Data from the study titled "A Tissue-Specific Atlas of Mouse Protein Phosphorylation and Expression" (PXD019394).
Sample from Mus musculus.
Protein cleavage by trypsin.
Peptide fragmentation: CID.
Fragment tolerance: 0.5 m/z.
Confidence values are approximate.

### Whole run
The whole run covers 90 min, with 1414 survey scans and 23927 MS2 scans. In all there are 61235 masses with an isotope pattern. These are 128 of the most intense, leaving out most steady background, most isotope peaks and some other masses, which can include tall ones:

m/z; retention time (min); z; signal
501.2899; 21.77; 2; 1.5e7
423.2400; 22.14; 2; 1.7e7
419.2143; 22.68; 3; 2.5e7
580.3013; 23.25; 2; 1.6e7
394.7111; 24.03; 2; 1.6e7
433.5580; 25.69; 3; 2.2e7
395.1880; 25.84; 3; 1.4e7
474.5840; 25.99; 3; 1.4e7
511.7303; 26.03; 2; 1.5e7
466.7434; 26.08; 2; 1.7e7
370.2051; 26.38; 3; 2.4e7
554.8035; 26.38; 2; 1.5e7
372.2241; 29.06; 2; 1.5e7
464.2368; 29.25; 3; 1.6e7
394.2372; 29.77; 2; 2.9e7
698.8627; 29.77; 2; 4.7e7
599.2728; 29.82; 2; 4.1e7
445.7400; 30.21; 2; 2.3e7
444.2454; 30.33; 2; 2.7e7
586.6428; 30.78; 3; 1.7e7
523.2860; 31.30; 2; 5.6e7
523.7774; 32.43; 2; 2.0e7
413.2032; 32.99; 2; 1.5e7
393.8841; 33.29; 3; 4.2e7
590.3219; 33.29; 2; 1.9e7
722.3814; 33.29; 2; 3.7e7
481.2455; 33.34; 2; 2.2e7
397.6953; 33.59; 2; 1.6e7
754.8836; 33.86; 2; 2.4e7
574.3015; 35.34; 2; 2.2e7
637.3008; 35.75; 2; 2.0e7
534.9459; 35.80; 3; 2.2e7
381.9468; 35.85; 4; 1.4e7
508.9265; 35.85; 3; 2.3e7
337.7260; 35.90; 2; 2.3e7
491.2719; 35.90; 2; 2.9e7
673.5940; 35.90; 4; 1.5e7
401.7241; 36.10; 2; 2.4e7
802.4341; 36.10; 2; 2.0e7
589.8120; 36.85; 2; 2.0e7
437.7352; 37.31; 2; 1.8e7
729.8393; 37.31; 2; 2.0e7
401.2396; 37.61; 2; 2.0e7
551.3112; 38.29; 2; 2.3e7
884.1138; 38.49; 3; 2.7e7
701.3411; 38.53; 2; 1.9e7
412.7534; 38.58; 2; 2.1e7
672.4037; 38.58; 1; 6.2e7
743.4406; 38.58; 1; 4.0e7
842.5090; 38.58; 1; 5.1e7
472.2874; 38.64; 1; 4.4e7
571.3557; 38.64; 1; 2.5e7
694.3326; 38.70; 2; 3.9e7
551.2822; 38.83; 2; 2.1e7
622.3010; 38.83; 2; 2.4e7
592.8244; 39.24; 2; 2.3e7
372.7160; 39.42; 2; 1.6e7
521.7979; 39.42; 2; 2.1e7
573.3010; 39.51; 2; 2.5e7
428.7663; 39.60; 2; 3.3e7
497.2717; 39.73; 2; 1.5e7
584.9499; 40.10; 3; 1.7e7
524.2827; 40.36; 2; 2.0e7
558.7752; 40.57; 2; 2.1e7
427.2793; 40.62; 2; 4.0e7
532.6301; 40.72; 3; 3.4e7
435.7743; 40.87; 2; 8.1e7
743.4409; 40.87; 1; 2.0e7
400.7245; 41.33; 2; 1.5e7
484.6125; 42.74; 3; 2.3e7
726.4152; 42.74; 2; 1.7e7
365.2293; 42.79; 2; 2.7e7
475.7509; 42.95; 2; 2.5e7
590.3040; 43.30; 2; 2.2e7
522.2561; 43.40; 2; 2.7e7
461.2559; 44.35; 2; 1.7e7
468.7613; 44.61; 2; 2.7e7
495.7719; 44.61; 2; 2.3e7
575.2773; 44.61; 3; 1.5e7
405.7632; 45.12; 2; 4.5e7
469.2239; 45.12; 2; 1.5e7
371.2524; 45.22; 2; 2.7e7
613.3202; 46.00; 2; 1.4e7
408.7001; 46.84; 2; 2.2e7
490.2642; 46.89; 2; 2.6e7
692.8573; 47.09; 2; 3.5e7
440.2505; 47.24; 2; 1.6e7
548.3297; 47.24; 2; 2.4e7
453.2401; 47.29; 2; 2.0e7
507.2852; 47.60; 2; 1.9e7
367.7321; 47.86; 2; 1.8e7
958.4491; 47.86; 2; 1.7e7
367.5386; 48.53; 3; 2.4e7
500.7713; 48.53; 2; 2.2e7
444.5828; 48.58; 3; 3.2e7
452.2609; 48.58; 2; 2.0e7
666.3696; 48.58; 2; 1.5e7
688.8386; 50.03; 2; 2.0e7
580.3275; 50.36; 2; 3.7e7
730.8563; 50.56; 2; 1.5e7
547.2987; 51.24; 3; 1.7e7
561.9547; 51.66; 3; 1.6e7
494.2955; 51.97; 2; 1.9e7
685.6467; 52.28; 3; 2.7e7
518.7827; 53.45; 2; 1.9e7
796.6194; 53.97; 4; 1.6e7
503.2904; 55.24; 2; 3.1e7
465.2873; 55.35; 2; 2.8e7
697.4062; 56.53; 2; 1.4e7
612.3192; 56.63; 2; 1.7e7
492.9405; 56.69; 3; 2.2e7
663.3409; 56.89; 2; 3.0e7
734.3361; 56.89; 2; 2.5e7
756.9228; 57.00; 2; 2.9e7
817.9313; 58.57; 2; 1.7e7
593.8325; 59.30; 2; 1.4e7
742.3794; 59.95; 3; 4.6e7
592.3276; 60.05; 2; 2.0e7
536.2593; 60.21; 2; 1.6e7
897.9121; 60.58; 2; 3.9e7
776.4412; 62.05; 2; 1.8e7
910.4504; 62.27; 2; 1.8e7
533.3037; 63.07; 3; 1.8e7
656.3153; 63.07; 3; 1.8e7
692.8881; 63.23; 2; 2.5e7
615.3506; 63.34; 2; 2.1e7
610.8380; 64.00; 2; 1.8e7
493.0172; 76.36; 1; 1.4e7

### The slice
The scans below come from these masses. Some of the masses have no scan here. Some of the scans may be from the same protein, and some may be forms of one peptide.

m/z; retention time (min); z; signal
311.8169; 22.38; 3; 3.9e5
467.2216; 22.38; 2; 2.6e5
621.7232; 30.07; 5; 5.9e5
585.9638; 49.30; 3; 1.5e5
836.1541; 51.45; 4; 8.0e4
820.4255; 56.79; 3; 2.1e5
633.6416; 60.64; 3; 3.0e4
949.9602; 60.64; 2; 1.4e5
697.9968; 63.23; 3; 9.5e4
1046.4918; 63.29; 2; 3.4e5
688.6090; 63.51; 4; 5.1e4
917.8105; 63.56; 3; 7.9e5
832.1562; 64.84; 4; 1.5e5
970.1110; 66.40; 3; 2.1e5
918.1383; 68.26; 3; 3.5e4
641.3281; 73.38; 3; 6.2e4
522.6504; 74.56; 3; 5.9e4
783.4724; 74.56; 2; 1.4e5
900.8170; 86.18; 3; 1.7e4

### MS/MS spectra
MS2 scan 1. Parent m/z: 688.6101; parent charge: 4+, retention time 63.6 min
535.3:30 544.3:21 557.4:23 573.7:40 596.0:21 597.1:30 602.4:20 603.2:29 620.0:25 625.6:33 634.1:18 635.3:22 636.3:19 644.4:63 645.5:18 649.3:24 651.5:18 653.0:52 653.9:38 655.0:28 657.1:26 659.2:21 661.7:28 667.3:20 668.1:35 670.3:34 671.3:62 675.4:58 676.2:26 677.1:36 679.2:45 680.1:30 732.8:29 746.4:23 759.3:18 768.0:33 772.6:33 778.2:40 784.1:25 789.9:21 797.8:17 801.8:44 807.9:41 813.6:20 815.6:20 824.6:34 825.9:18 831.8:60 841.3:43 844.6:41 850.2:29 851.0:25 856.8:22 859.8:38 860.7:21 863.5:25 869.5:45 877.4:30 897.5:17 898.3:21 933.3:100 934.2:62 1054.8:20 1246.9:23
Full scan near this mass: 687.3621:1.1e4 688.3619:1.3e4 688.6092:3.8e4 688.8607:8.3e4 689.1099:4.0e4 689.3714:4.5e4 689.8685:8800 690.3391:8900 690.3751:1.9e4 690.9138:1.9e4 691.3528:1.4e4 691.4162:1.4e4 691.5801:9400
Assigned peaks:
557.4 y5
625.6 b12++
644.4 y6
645.5 y6 13C
768.0 b15++
772.6 y7
815.6 b16-H2O++
824.6 b16++
859.8 y8
860.7 y8 13C
1054.8 b21++
1246.9 b25++
Hits:
1. NAQAPLSLTESHLATLASSSQSPEAIK (0.90)

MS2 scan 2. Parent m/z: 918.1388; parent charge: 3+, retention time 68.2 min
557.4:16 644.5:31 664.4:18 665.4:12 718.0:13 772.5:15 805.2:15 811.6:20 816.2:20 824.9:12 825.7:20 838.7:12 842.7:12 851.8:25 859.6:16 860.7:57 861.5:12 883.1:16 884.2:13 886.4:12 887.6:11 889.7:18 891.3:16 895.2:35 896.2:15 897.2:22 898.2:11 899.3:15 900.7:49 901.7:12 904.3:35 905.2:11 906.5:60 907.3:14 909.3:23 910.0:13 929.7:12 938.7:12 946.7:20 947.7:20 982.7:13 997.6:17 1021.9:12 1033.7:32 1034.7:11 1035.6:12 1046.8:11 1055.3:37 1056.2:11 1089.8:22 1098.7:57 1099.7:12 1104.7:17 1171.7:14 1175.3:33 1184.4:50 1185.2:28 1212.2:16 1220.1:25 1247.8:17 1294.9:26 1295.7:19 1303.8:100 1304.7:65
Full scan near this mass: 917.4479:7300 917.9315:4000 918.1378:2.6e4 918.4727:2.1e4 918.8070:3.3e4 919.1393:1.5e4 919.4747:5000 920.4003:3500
Against scan 1, the neutral mass is about 0.98 Da heavier. Recurring here: that scan's y5, y6, y7 and y8.
Assigned peaks:
557.4 y5
644.5 y6
718.0 b14++
772.5 y7
859.6 y8
860.7 b17++
895.2 b18-H2O++
904.3 b18++
946.7 y9
947.7 b19++
1033.7 y10
1034.7 y10 13C
1035.6 y20++
1055.3 b21++
1098.7 b22++
1104.7 y11
1184.4 y23++
1220.1 y24++
1303.8 b26++
Hits:
1. N[Deamidated]AQAPLSLTESHLATLASSSQSPEAIK (0.55)
2. NAQ[Deamidated]APLSLTESHLATLASSSQSPEAIK (0.15)
The peaks do not settle the modification site.

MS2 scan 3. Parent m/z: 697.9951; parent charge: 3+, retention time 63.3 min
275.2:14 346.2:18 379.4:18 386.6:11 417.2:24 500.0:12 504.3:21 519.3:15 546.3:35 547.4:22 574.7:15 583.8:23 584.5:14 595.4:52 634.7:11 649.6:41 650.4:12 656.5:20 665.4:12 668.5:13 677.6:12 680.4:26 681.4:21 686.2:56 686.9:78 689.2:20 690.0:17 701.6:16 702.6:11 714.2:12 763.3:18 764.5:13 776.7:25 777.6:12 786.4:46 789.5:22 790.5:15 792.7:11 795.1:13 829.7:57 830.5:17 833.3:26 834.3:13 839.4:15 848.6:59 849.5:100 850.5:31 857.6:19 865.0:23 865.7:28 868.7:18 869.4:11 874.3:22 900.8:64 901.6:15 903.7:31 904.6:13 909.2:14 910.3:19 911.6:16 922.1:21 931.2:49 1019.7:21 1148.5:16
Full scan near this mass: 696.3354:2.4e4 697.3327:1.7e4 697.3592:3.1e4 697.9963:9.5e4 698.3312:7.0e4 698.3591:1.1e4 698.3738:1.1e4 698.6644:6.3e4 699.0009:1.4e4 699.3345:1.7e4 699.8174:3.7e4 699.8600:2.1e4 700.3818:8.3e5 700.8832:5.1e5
Assigned peaks:
275.2 b2
346.2 b3
379.4 y3
417.2 b4
504.3 b5
595.4 b12++
665.4 y12++
686.9 b14-H2O++
763.3 b8
789.5 y7
795.1 y15++
848.6 b17-H2O++
857.6 b17++
874.3 y17++
903.7 y8
904.6 y8 13C
922.1 b18-H2O++
931.2 b18++
Hits:
1. NC[Carbamidomethyl]AASGSDPTDLNSPLLFGR (0.90)

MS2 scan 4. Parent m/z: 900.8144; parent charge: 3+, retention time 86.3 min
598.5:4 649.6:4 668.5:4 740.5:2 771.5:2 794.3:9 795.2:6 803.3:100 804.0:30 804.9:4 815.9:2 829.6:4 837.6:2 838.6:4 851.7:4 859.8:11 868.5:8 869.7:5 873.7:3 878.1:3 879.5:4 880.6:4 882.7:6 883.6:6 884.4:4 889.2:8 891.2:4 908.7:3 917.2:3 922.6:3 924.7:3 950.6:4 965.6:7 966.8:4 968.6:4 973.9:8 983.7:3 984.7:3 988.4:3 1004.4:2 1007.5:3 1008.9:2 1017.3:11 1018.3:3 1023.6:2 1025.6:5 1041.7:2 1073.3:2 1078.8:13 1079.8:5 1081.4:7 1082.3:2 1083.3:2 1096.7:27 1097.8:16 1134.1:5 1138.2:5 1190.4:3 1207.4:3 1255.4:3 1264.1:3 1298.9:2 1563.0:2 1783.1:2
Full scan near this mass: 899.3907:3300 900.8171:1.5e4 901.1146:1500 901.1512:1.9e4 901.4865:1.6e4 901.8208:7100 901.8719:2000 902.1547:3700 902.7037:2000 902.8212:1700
Assigned peaks:
598.5 y4
668.5 b6
794.3 b15-H2O++ or y14-H2O++
803.3 y14++ or b15++
838.6 b16++
859.8 y15++
868.5 b8
869.7 b8 13C
917.2 y16++
965.6 b9-H2O
973.9 y17++
983.7 b9
1017.3 y18++
1025.6 y8
1078.8 b10-H2O or y9-H2O
1081.4 y19++
1096.7 b10 or y9
Hits:
1. LEALLQSIDLPPLNSANNAQYFLR (0.85)
2. LEALLQSIDLPPLNASNNAQYFLR (0.05)
These differ by one swap of neighbours.

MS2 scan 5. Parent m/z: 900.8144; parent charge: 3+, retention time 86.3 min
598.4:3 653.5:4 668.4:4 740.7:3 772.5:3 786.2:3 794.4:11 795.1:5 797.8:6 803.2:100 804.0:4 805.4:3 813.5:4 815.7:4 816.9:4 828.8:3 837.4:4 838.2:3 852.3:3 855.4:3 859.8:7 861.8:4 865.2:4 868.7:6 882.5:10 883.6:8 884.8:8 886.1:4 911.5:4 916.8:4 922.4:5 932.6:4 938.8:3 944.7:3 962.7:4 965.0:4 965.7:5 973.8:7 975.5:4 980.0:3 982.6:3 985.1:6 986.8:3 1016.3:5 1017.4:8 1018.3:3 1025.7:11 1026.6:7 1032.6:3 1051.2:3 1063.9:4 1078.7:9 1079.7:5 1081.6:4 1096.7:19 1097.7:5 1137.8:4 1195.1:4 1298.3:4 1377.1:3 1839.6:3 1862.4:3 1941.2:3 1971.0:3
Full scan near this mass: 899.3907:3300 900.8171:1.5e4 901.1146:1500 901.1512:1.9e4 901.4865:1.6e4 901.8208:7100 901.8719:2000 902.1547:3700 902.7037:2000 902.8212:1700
Same precursor as scan 4 and at about the same time. Recurring here: scan 4's b6, b8, y4, y8, y15++, y17++ and y18++.
Assigned peaks:
598.4 y4
668.4 b6
803.2 y14++ or b15++
859.8 y15++
868.7 b8
973.8 y17++
1017.4 y18++
1025.7 y8
1026.6 y8 13C
1078.7 b10-H2O
1096.7 y9 or b10
1137.8 y20++
Hits:
1. LEALLQSIDLPPLNSANNAQYFLR (0.80)
2. LEALLQSIDLPPLNASNNAQYFLR (0.05)
These differ by one swap of neighbours.

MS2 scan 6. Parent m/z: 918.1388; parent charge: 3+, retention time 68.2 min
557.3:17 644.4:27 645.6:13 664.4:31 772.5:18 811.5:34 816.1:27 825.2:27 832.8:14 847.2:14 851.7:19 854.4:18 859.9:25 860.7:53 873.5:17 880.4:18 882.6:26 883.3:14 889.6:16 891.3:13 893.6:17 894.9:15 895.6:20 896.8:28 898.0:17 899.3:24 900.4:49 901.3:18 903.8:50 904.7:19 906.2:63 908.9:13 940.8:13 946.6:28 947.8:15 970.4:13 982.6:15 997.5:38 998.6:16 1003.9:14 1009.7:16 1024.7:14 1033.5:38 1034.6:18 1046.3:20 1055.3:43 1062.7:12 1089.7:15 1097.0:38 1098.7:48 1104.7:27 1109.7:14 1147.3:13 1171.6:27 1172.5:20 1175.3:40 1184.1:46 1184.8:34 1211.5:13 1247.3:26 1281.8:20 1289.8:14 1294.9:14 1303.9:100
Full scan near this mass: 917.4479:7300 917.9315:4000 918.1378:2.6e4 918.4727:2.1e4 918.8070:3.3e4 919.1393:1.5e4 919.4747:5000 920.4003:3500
Compared with scan 1, this peptide measures about 0.98 Da heavier. The peaks in common include scan 1's b25++, y5, y6 and y7.
Assigned peaks:
557.3 y5
644.4 y6
645.6 y6 13C
772.5 y7
816.1 b16-H2O++
825.2 b16++
851.7 b17-H2O++
860.7 b17++
903.8 b18++
946.6 y9
1033.5 y10
1034.6 y10 13C
1055.3 b21++
1089.7 b22-H2O++
1098.7 b22++
1104.7 y11
1147.3 b23++
1184.1 y23++
1247.3 b25++
1294.9 b26-H2O++
1303.9 b26++
Hits:
1. N[Deamidated]AQAPLSLTESHLATLASSSQSPEAIK (0.60)
2. NAQ[Deamidated]APLSLTESHLATLASSSQSPEAIK (0.25)
The peaks do not settle the modification site.

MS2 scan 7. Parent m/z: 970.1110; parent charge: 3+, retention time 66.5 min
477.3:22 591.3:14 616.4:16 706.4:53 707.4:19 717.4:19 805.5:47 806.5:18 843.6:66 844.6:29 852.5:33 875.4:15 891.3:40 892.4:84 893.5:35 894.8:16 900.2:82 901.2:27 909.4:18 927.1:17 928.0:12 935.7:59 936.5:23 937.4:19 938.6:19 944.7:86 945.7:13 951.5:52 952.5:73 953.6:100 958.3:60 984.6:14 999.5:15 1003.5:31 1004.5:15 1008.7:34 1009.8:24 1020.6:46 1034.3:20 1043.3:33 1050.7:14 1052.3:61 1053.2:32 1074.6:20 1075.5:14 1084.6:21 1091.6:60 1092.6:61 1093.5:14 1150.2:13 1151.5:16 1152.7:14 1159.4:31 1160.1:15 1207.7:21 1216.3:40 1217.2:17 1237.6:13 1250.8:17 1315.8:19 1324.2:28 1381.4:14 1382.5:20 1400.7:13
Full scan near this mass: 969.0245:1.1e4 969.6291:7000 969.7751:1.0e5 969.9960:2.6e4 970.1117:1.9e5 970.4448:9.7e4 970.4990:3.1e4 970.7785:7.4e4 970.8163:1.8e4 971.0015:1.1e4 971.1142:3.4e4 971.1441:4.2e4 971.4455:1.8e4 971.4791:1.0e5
Assigned peaks:
477.3 y4
591.3 y5
706.4 y6
707.4 y6 13C
805.5 y7
806.5 y7 13C
843.6 b15-H2O++
852.5 b15++
875.4 y8-NH3
892.4 y8
893.5 y8 13C
900.2 b16-H2O++ or b8
909.4 b16++
935.7 b17-H2O++ or y17++
944.7 b17++
999.5 b18-H2O++
1008.7 b18++
1020.6 y9
1052.3 b19++
1074.6 y10-NH3
1075.5 y10-NH3 13C
1091.6 y10
1150.2 b21-H2O++
1159.4 b21++
1216.3 b22++
1237.6 b11
1250.8 b23-H2O++
1381.4 b25++
1400.7 b12
Hits:
1. SLASFC[Carbamidomethyl]FSHISYSESIAQSVDNSQDK via the M+1 peak (0.99)

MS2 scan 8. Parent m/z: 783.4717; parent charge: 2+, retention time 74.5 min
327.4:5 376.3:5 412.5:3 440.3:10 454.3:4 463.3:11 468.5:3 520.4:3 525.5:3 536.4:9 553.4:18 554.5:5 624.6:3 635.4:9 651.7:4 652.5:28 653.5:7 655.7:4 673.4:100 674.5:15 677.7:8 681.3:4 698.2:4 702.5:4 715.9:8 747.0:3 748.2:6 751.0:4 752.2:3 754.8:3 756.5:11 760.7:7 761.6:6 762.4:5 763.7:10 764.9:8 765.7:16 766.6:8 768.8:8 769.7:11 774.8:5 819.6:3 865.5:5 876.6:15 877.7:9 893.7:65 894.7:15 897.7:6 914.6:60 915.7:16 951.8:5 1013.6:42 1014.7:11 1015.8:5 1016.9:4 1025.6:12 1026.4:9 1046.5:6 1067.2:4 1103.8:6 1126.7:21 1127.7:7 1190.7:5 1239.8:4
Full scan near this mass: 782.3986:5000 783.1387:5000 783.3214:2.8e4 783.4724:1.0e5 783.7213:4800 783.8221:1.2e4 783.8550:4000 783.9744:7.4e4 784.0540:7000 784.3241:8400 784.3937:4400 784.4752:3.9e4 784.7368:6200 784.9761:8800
Assigned peaks:
376.3 y3
440.3 b4
463.3 y4
525.5 a5
536.4 b5-NH3
553.4 b5
554.5 b5 13C
624.6 a6
635.4 b6-NH3
652.5 b6
653.5 b6 13C
673.4 y6
674.5 y6 13C
876.6 b8-NH3
877.7 b8-NH3 13C
893.7 b8
894.7 b8 13C
914.6 y8
915.7 y8 13C
1013.6 y9
1014.7 y9 13C
1103.8 b10
1126.7 y10
1127.7 y10 13C
1190.7 b11
1239.8 y11
Hits:
1. LVNILVQLPLSSNR (0.99)

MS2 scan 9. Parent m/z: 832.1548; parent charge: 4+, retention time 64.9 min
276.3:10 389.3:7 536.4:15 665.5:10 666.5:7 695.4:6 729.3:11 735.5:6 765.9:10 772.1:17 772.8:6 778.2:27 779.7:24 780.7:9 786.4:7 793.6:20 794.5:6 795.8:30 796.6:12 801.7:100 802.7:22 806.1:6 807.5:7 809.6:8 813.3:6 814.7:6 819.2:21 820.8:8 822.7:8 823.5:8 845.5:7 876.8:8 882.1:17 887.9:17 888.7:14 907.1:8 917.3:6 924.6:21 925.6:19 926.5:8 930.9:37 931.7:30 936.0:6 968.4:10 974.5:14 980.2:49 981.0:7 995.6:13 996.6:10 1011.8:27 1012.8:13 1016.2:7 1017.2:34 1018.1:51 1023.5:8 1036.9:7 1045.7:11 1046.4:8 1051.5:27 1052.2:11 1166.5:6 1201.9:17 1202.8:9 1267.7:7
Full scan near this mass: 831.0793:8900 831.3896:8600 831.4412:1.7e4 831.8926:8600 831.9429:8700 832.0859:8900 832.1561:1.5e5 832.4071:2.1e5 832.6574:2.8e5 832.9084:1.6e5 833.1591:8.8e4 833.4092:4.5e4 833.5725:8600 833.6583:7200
Assigned peaks:
276.3 y2
389.3 y3
536.4 y4
665.5 y5
793.6 y6
794.5 y6 13C
801.7 b24+++
917.3 b18++
924.6 y7
930.9 b27+++
980.2 b28+++
995.6 y8
996.6 y8 13C
1016.2 b20++
1051.5 b21++ or b30+++
1166.5 b23++
1201.9 b24++
Hits:
1. FLSGTSPHGTNQHSPQVGPTATQAMQEFLTR (0.99)

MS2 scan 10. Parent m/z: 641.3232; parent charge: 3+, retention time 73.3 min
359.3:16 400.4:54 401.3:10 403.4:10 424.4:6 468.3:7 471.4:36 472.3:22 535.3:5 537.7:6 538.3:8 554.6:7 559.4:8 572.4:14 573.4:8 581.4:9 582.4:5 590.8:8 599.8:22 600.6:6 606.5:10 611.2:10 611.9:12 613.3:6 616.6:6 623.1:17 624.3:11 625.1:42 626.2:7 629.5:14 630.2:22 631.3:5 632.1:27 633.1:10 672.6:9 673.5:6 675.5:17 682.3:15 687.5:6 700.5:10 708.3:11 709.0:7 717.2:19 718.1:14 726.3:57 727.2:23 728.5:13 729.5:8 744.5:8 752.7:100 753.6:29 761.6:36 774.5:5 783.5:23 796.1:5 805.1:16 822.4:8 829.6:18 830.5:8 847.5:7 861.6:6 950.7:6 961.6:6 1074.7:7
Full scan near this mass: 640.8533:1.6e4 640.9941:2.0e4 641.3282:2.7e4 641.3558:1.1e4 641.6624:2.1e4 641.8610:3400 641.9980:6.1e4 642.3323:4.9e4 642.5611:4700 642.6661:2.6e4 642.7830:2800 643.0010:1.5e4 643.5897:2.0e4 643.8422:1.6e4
Assigned peaks:
400.4 y3
401.3 y3 13C
424.4 y7++
471.4 y4
559.4 b5
572.4 y5
625.1 y10++
672.6 b6
675.5 b11++
700.5 y6
717.2 b12-H2O++
726.3 b12++
752.7 b13-H2O++
761.6 b13++
829.6 y7-H2O
847.5 y7
961.6 b8
1074.7 b9
Hits:
1. LM[Oxidation]AQVLC[Carbamidomethyl]ELFQTAPQR via the M+1 peak (0.40)
2. LM[Oxidation]AQ[Deamidated]VLC[Carbamidomethyl]ELFQTAPQR (0.10)
3. LM[Oxidation]AQVLC[Carbamidomethyl]ELFQ[Deamidated]TAPQR (0.05)

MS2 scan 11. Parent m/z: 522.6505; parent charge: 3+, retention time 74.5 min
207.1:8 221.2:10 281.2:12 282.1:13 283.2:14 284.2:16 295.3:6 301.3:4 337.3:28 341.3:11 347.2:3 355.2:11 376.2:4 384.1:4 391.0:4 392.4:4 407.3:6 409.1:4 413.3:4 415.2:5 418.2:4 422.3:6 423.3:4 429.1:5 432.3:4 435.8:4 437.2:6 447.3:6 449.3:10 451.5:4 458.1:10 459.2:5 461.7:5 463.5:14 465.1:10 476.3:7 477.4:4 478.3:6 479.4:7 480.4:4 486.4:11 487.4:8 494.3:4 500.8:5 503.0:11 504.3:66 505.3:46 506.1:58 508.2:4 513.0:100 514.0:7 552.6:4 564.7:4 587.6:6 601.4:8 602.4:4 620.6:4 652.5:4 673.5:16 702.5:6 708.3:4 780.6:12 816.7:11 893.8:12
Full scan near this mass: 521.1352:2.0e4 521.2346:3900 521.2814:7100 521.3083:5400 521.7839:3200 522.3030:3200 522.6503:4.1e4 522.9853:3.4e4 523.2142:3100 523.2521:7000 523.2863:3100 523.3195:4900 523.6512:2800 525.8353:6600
Same neutral mass as scan 8, in a different charge state and at about the same time. The peaks in common include scan 8's b6, b8, y3, y4 and y6.
Assigned peaks:
337.3 y6++
376.2 y3
458.1 y8++
463.5 y4
620.6 y11++
652.5 b6
673.5 y6
780.6 b7
893.8 b8
Hits:
1. LVNILVQLPLSSNR (0.90)

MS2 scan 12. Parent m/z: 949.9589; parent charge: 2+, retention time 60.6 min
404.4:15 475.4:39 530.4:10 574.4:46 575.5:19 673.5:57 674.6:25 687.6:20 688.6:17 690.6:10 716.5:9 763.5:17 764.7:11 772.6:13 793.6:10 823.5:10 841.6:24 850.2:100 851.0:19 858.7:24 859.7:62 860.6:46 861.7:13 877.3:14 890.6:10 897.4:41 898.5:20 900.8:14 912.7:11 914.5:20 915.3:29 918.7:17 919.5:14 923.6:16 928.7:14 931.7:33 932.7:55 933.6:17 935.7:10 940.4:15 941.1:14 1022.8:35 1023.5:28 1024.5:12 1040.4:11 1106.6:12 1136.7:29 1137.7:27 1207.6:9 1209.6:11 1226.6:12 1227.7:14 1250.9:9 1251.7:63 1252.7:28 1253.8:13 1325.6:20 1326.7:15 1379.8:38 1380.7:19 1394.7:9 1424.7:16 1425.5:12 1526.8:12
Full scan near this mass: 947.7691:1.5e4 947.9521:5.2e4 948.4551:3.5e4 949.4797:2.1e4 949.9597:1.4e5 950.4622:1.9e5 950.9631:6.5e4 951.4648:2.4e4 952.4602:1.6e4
Assigned peaks:
404.4 y4
475.4 y5
574.4 y6
575.5 y6 13C
673.5 y7
674.6 y7 13C
690.6 y13++
763.5 b7
764.7 b7 13C
772.6 y8
841.6 y9-H2O
850.2 y16++
859.7 y9
877.3 b8
914.5 y17++
941.1 precursor-H2O++
1022.8 y10
1040.4 b9
1136.7 y11
1209.6 b11-NH3
1226.6 b11
1251.7 y12
1252.7 y12 13C
1325.6 b12
1326.7 b12 13C
1379.8 y13
1380.7 y13 13C
1424.7 b13
1425.5 b13 13C
1526.8 y14
Hits:
1. AEN[Deamidated]GFQDNYSVVVASGLK (0.90)

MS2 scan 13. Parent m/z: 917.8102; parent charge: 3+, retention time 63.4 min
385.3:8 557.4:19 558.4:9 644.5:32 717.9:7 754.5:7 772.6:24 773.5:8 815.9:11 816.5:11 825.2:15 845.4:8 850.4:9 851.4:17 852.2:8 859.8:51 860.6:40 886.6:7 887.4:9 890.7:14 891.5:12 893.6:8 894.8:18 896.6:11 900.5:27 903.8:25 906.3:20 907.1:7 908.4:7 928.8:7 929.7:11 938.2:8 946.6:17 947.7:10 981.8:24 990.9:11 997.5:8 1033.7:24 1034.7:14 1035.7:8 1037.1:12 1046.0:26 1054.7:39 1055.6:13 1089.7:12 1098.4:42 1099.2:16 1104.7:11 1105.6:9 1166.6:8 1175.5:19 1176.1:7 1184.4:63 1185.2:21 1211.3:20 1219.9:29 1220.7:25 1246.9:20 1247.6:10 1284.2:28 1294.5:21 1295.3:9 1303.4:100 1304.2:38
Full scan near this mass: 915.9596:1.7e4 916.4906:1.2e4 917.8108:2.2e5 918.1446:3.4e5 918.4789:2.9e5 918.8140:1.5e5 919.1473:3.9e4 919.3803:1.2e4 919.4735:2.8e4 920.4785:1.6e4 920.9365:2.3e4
Same neutral mass as scan 1, in a different charge state and at about the same time. Recurring here: that scan's b21++, b25++, y5, y6 and y7.
Assigned peaks:
385.3 b4
557.4 y5
558.4 y5 13C
644.5 y6
717.9 b14++
754.5 y7-H2O
772.6 y7
773.5 y7 13C
859.8 y8 or b17++
894.8 b18-H2O++
896.6 b9
903.8 b18++
928.8 y18++
938.2 b19-H2O++
946.6 y9
947.7 y9 13C
981.8 b20-H2O++
990.9 b20++
1033.7 y10
1034.7 y10 13C
1054.7 b21++
1098.4 b22++
1104.7 y11
1105.6 y11 13C
1184.4 y23++
1219.9 y24++
1246.9 b25++
1294.5 b26-H2O++
1303.4 b26++
Hits:
1. NAQAPLSLTESHLATLASSSQSPEAIK (0.99)

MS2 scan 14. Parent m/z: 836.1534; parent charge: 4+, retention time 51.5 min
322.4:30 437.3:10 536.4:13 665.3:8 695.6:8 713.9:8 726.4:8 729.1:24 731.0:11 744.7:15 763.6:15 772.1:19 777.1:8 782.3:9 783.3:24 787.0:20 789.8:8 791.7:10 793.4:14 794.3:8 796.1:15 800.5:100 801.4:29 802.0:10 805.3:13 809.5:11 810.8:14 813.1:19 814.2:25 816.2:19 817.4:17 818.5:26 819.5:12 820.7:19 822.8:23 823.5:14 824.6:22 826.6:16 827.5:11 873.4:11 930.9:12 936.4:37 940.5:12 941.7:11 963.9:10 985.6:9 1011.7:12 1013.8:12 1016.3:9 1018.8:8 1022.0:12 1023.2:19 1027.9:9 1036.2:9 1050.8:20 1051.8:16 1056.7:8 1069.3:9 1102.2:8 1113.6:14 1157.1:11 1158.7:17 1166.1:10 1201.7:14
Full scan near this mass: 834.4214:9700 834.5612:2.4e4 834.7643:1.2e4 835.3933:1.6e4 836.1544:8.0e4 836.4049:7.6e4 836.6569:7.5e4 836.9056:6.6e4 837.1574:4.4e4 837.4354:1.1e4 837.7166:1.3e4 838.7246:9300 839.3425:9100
Compared with scan 9, this peptide measures about 15.99 Da heavier. The peaks in common include that scan's b20++, b23++, b24++, y4, y5 and y6. Shifted by that mass, divided by the ion's charge: that scan's b27+++ to 936.4, y7 to 940.5, y8 to 1011.7.
Assigned peaks:
536.4 y4
665.3 y5
726.4 b14++
793.4 y6
794.3 y6 13C
809.5 b8-H2O
936.4 b27+++
940.5 y7
985.6 b10
1011.7 y8
1016.3 b20++
1056.7 b30+++
1102.2 b22++
1166.1 b23++
1201.7 b24++
Hits:
1. FLSGTSPHGTNQHSPQVGPTATQAM[Oxidation]QEFLTR (0.90)

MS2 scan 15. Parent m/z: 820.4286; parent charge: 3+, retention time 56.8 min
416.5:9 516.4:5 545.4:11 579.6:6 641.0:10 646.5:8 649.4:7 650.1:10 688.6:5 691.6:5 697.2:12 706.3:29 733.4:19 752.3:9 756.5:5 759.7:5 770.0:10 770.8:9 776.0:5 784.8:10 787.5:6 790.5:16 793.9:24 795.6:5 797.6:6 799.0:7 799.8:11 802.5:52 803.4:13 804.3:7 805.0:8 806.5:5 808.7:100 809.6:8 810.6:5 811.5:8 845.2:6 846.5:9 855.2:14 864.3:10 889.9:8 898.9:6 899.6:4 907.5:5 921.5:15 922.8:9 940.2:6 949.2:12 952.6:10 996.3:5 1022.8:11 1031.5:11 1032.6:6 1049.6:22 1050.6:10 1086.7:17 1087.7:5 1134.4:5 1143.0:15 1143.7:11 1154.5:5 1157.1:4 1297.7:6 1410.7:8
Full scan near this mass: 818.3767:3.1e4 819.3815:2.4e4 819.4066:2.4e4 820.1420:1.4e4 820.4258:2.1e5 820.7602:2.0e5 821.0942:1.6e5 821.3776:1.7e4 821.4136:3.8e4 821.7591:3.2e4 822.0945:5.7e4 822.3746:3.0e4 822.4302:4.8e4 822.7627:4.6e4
Assigned peaks:
416.5 y3
545.4 y4
646.5 y5
649.4 b12++
697.2 b13-H2O++
706.3 b13++
733.4 y6
770.0 b14++
802.5 y7-H2O
803.4 y7-H2O 13C
808.7 y14++
855.2 b16-H2O++
864.3 b16++
907.5 b17++
921.5 y8
949.2 b18-H2O++
996.3 y18++
1022.8 b19++
1031.5 y9-H2O
1049.6 y9
1050.6 y9 13C
1086.7 b20++
1143.0 b21++
1297.7 b12
1410.7 b13
Hits:
1. KLLNETSGPEDLIQTSSTEQLR (0.99)

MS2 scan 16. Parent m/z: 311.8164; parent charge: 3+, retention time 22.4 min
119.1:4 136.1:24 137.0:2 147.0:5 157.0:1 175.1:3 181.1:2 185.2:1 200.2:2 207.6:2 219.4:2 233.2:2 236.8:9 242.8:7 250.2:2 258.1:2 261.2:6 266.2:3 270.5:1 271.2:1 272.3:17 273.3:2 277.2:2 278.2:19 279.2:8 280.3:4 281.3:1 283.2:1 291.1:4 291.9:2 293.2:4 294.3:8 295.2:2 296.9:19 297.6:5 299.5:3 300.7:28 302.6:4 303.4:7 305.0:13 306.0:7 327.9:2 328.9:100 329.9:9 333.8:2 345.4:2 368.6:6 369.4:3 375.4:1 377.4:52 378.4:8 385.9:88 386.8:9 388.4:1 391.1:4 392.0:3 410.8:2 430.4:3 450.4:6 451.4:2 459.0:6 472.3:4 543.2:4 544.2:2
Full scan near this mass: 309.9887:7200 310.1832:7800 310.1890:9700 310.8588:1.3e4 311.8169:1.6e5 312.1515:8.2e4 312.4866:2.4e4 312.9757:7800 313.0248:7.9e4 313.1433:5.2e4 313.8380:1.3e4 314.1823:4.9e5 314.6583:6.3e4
Assigned peaks:
136.1 Imm-Y
175.1 y1
236.8 y3++
272.3 y4++
278.2 b2
328.9 y5++
385.9 y6++
391.1 b3
472.3 y3
543.2 y4
Hits:
1. YNLAC[Carbamidomethyl]HR (0.99)

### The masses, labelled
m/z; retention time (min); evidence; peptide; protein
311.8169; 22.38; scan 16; YNLAC[Carbamidomethyl]HR; Birc6
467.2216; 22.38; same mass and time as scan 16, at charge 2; YNLAC[Carbamidomethyl]HR; Birc6
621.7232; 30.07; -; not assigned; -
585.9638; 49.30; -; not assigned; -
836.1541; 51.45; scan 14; FLSGTSPHGTNQHSPQVGPTATQAM[Oxidation]QEFLTR; Birc6
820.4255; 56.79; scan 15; KLLNETSGPEDLIQTSSTEQLR; Birc6
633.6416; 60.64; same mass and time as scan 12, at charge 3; AEN[Deamidated]GFQDNYSVVVASGLK; Birc6
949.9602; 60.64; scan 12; AEN[Deamidated]GFQDNYSVVVASGLK; Birc6
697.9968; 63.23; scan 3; NC[Carbamidomethyl]AASGSDPTDLNSPLLFGR; Birc6
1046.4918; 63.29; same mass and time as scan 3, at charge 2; NC[Carbamidomethyl]AASGSDPTDLNSPLLFGR; Birc6
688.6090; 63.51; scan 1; NAQAPLSLTESHLATLASSSQSPEAIK; Birc6
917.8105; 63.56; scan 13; NAQAPLSLTESHLATLASSSQSPEAIK; Birc6
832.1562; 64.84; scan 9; FLSGTSPHGTNQHSPQVGPTATQAMQEFLTR; Birc6
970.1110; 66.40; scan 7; SLASFC[Carbamidomethyl]FSHISYSESIAQSVDNSQDK via the M+1 peak; Birc6
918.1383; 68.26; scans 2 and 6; N[Deamidated]AQAPLSLTESHLATLASSSQSPEAIK (site uncertain); Birc6
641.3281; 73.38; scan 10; LM[Oxidation]AQVLC[Carbamidomethyl]ELFQTAPQR via the M+1 peak (only a guess); Birc6, if the peptide is right
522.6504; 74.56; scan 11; LVNILVQLPLSSNR; Birc6
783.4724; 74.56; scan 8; LVNILVQLPLSSNR; Birc6
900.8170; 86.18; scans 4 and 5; LEALLQSIDLPPLNSANNAQYFLR; Birc6

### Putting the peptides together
- Scans 1, 3, 4, 6, 7, 8, 9, 11, 12, 13, 14, 15 and 16: 9 peptides of Dual E2 ubiquitin-conjugating enzyme/E3 ubiquitin-protein ligase BIRC6 (Birc6, O88738). These scans cover residues 1942-1972, 2017-2038, 2788-2818, 2948-2961, 3426-3445, 3621-3647, 3661-3686 and 3927-3944 of its 4882 residues. Scans 2, 5 and 10 may belong here too.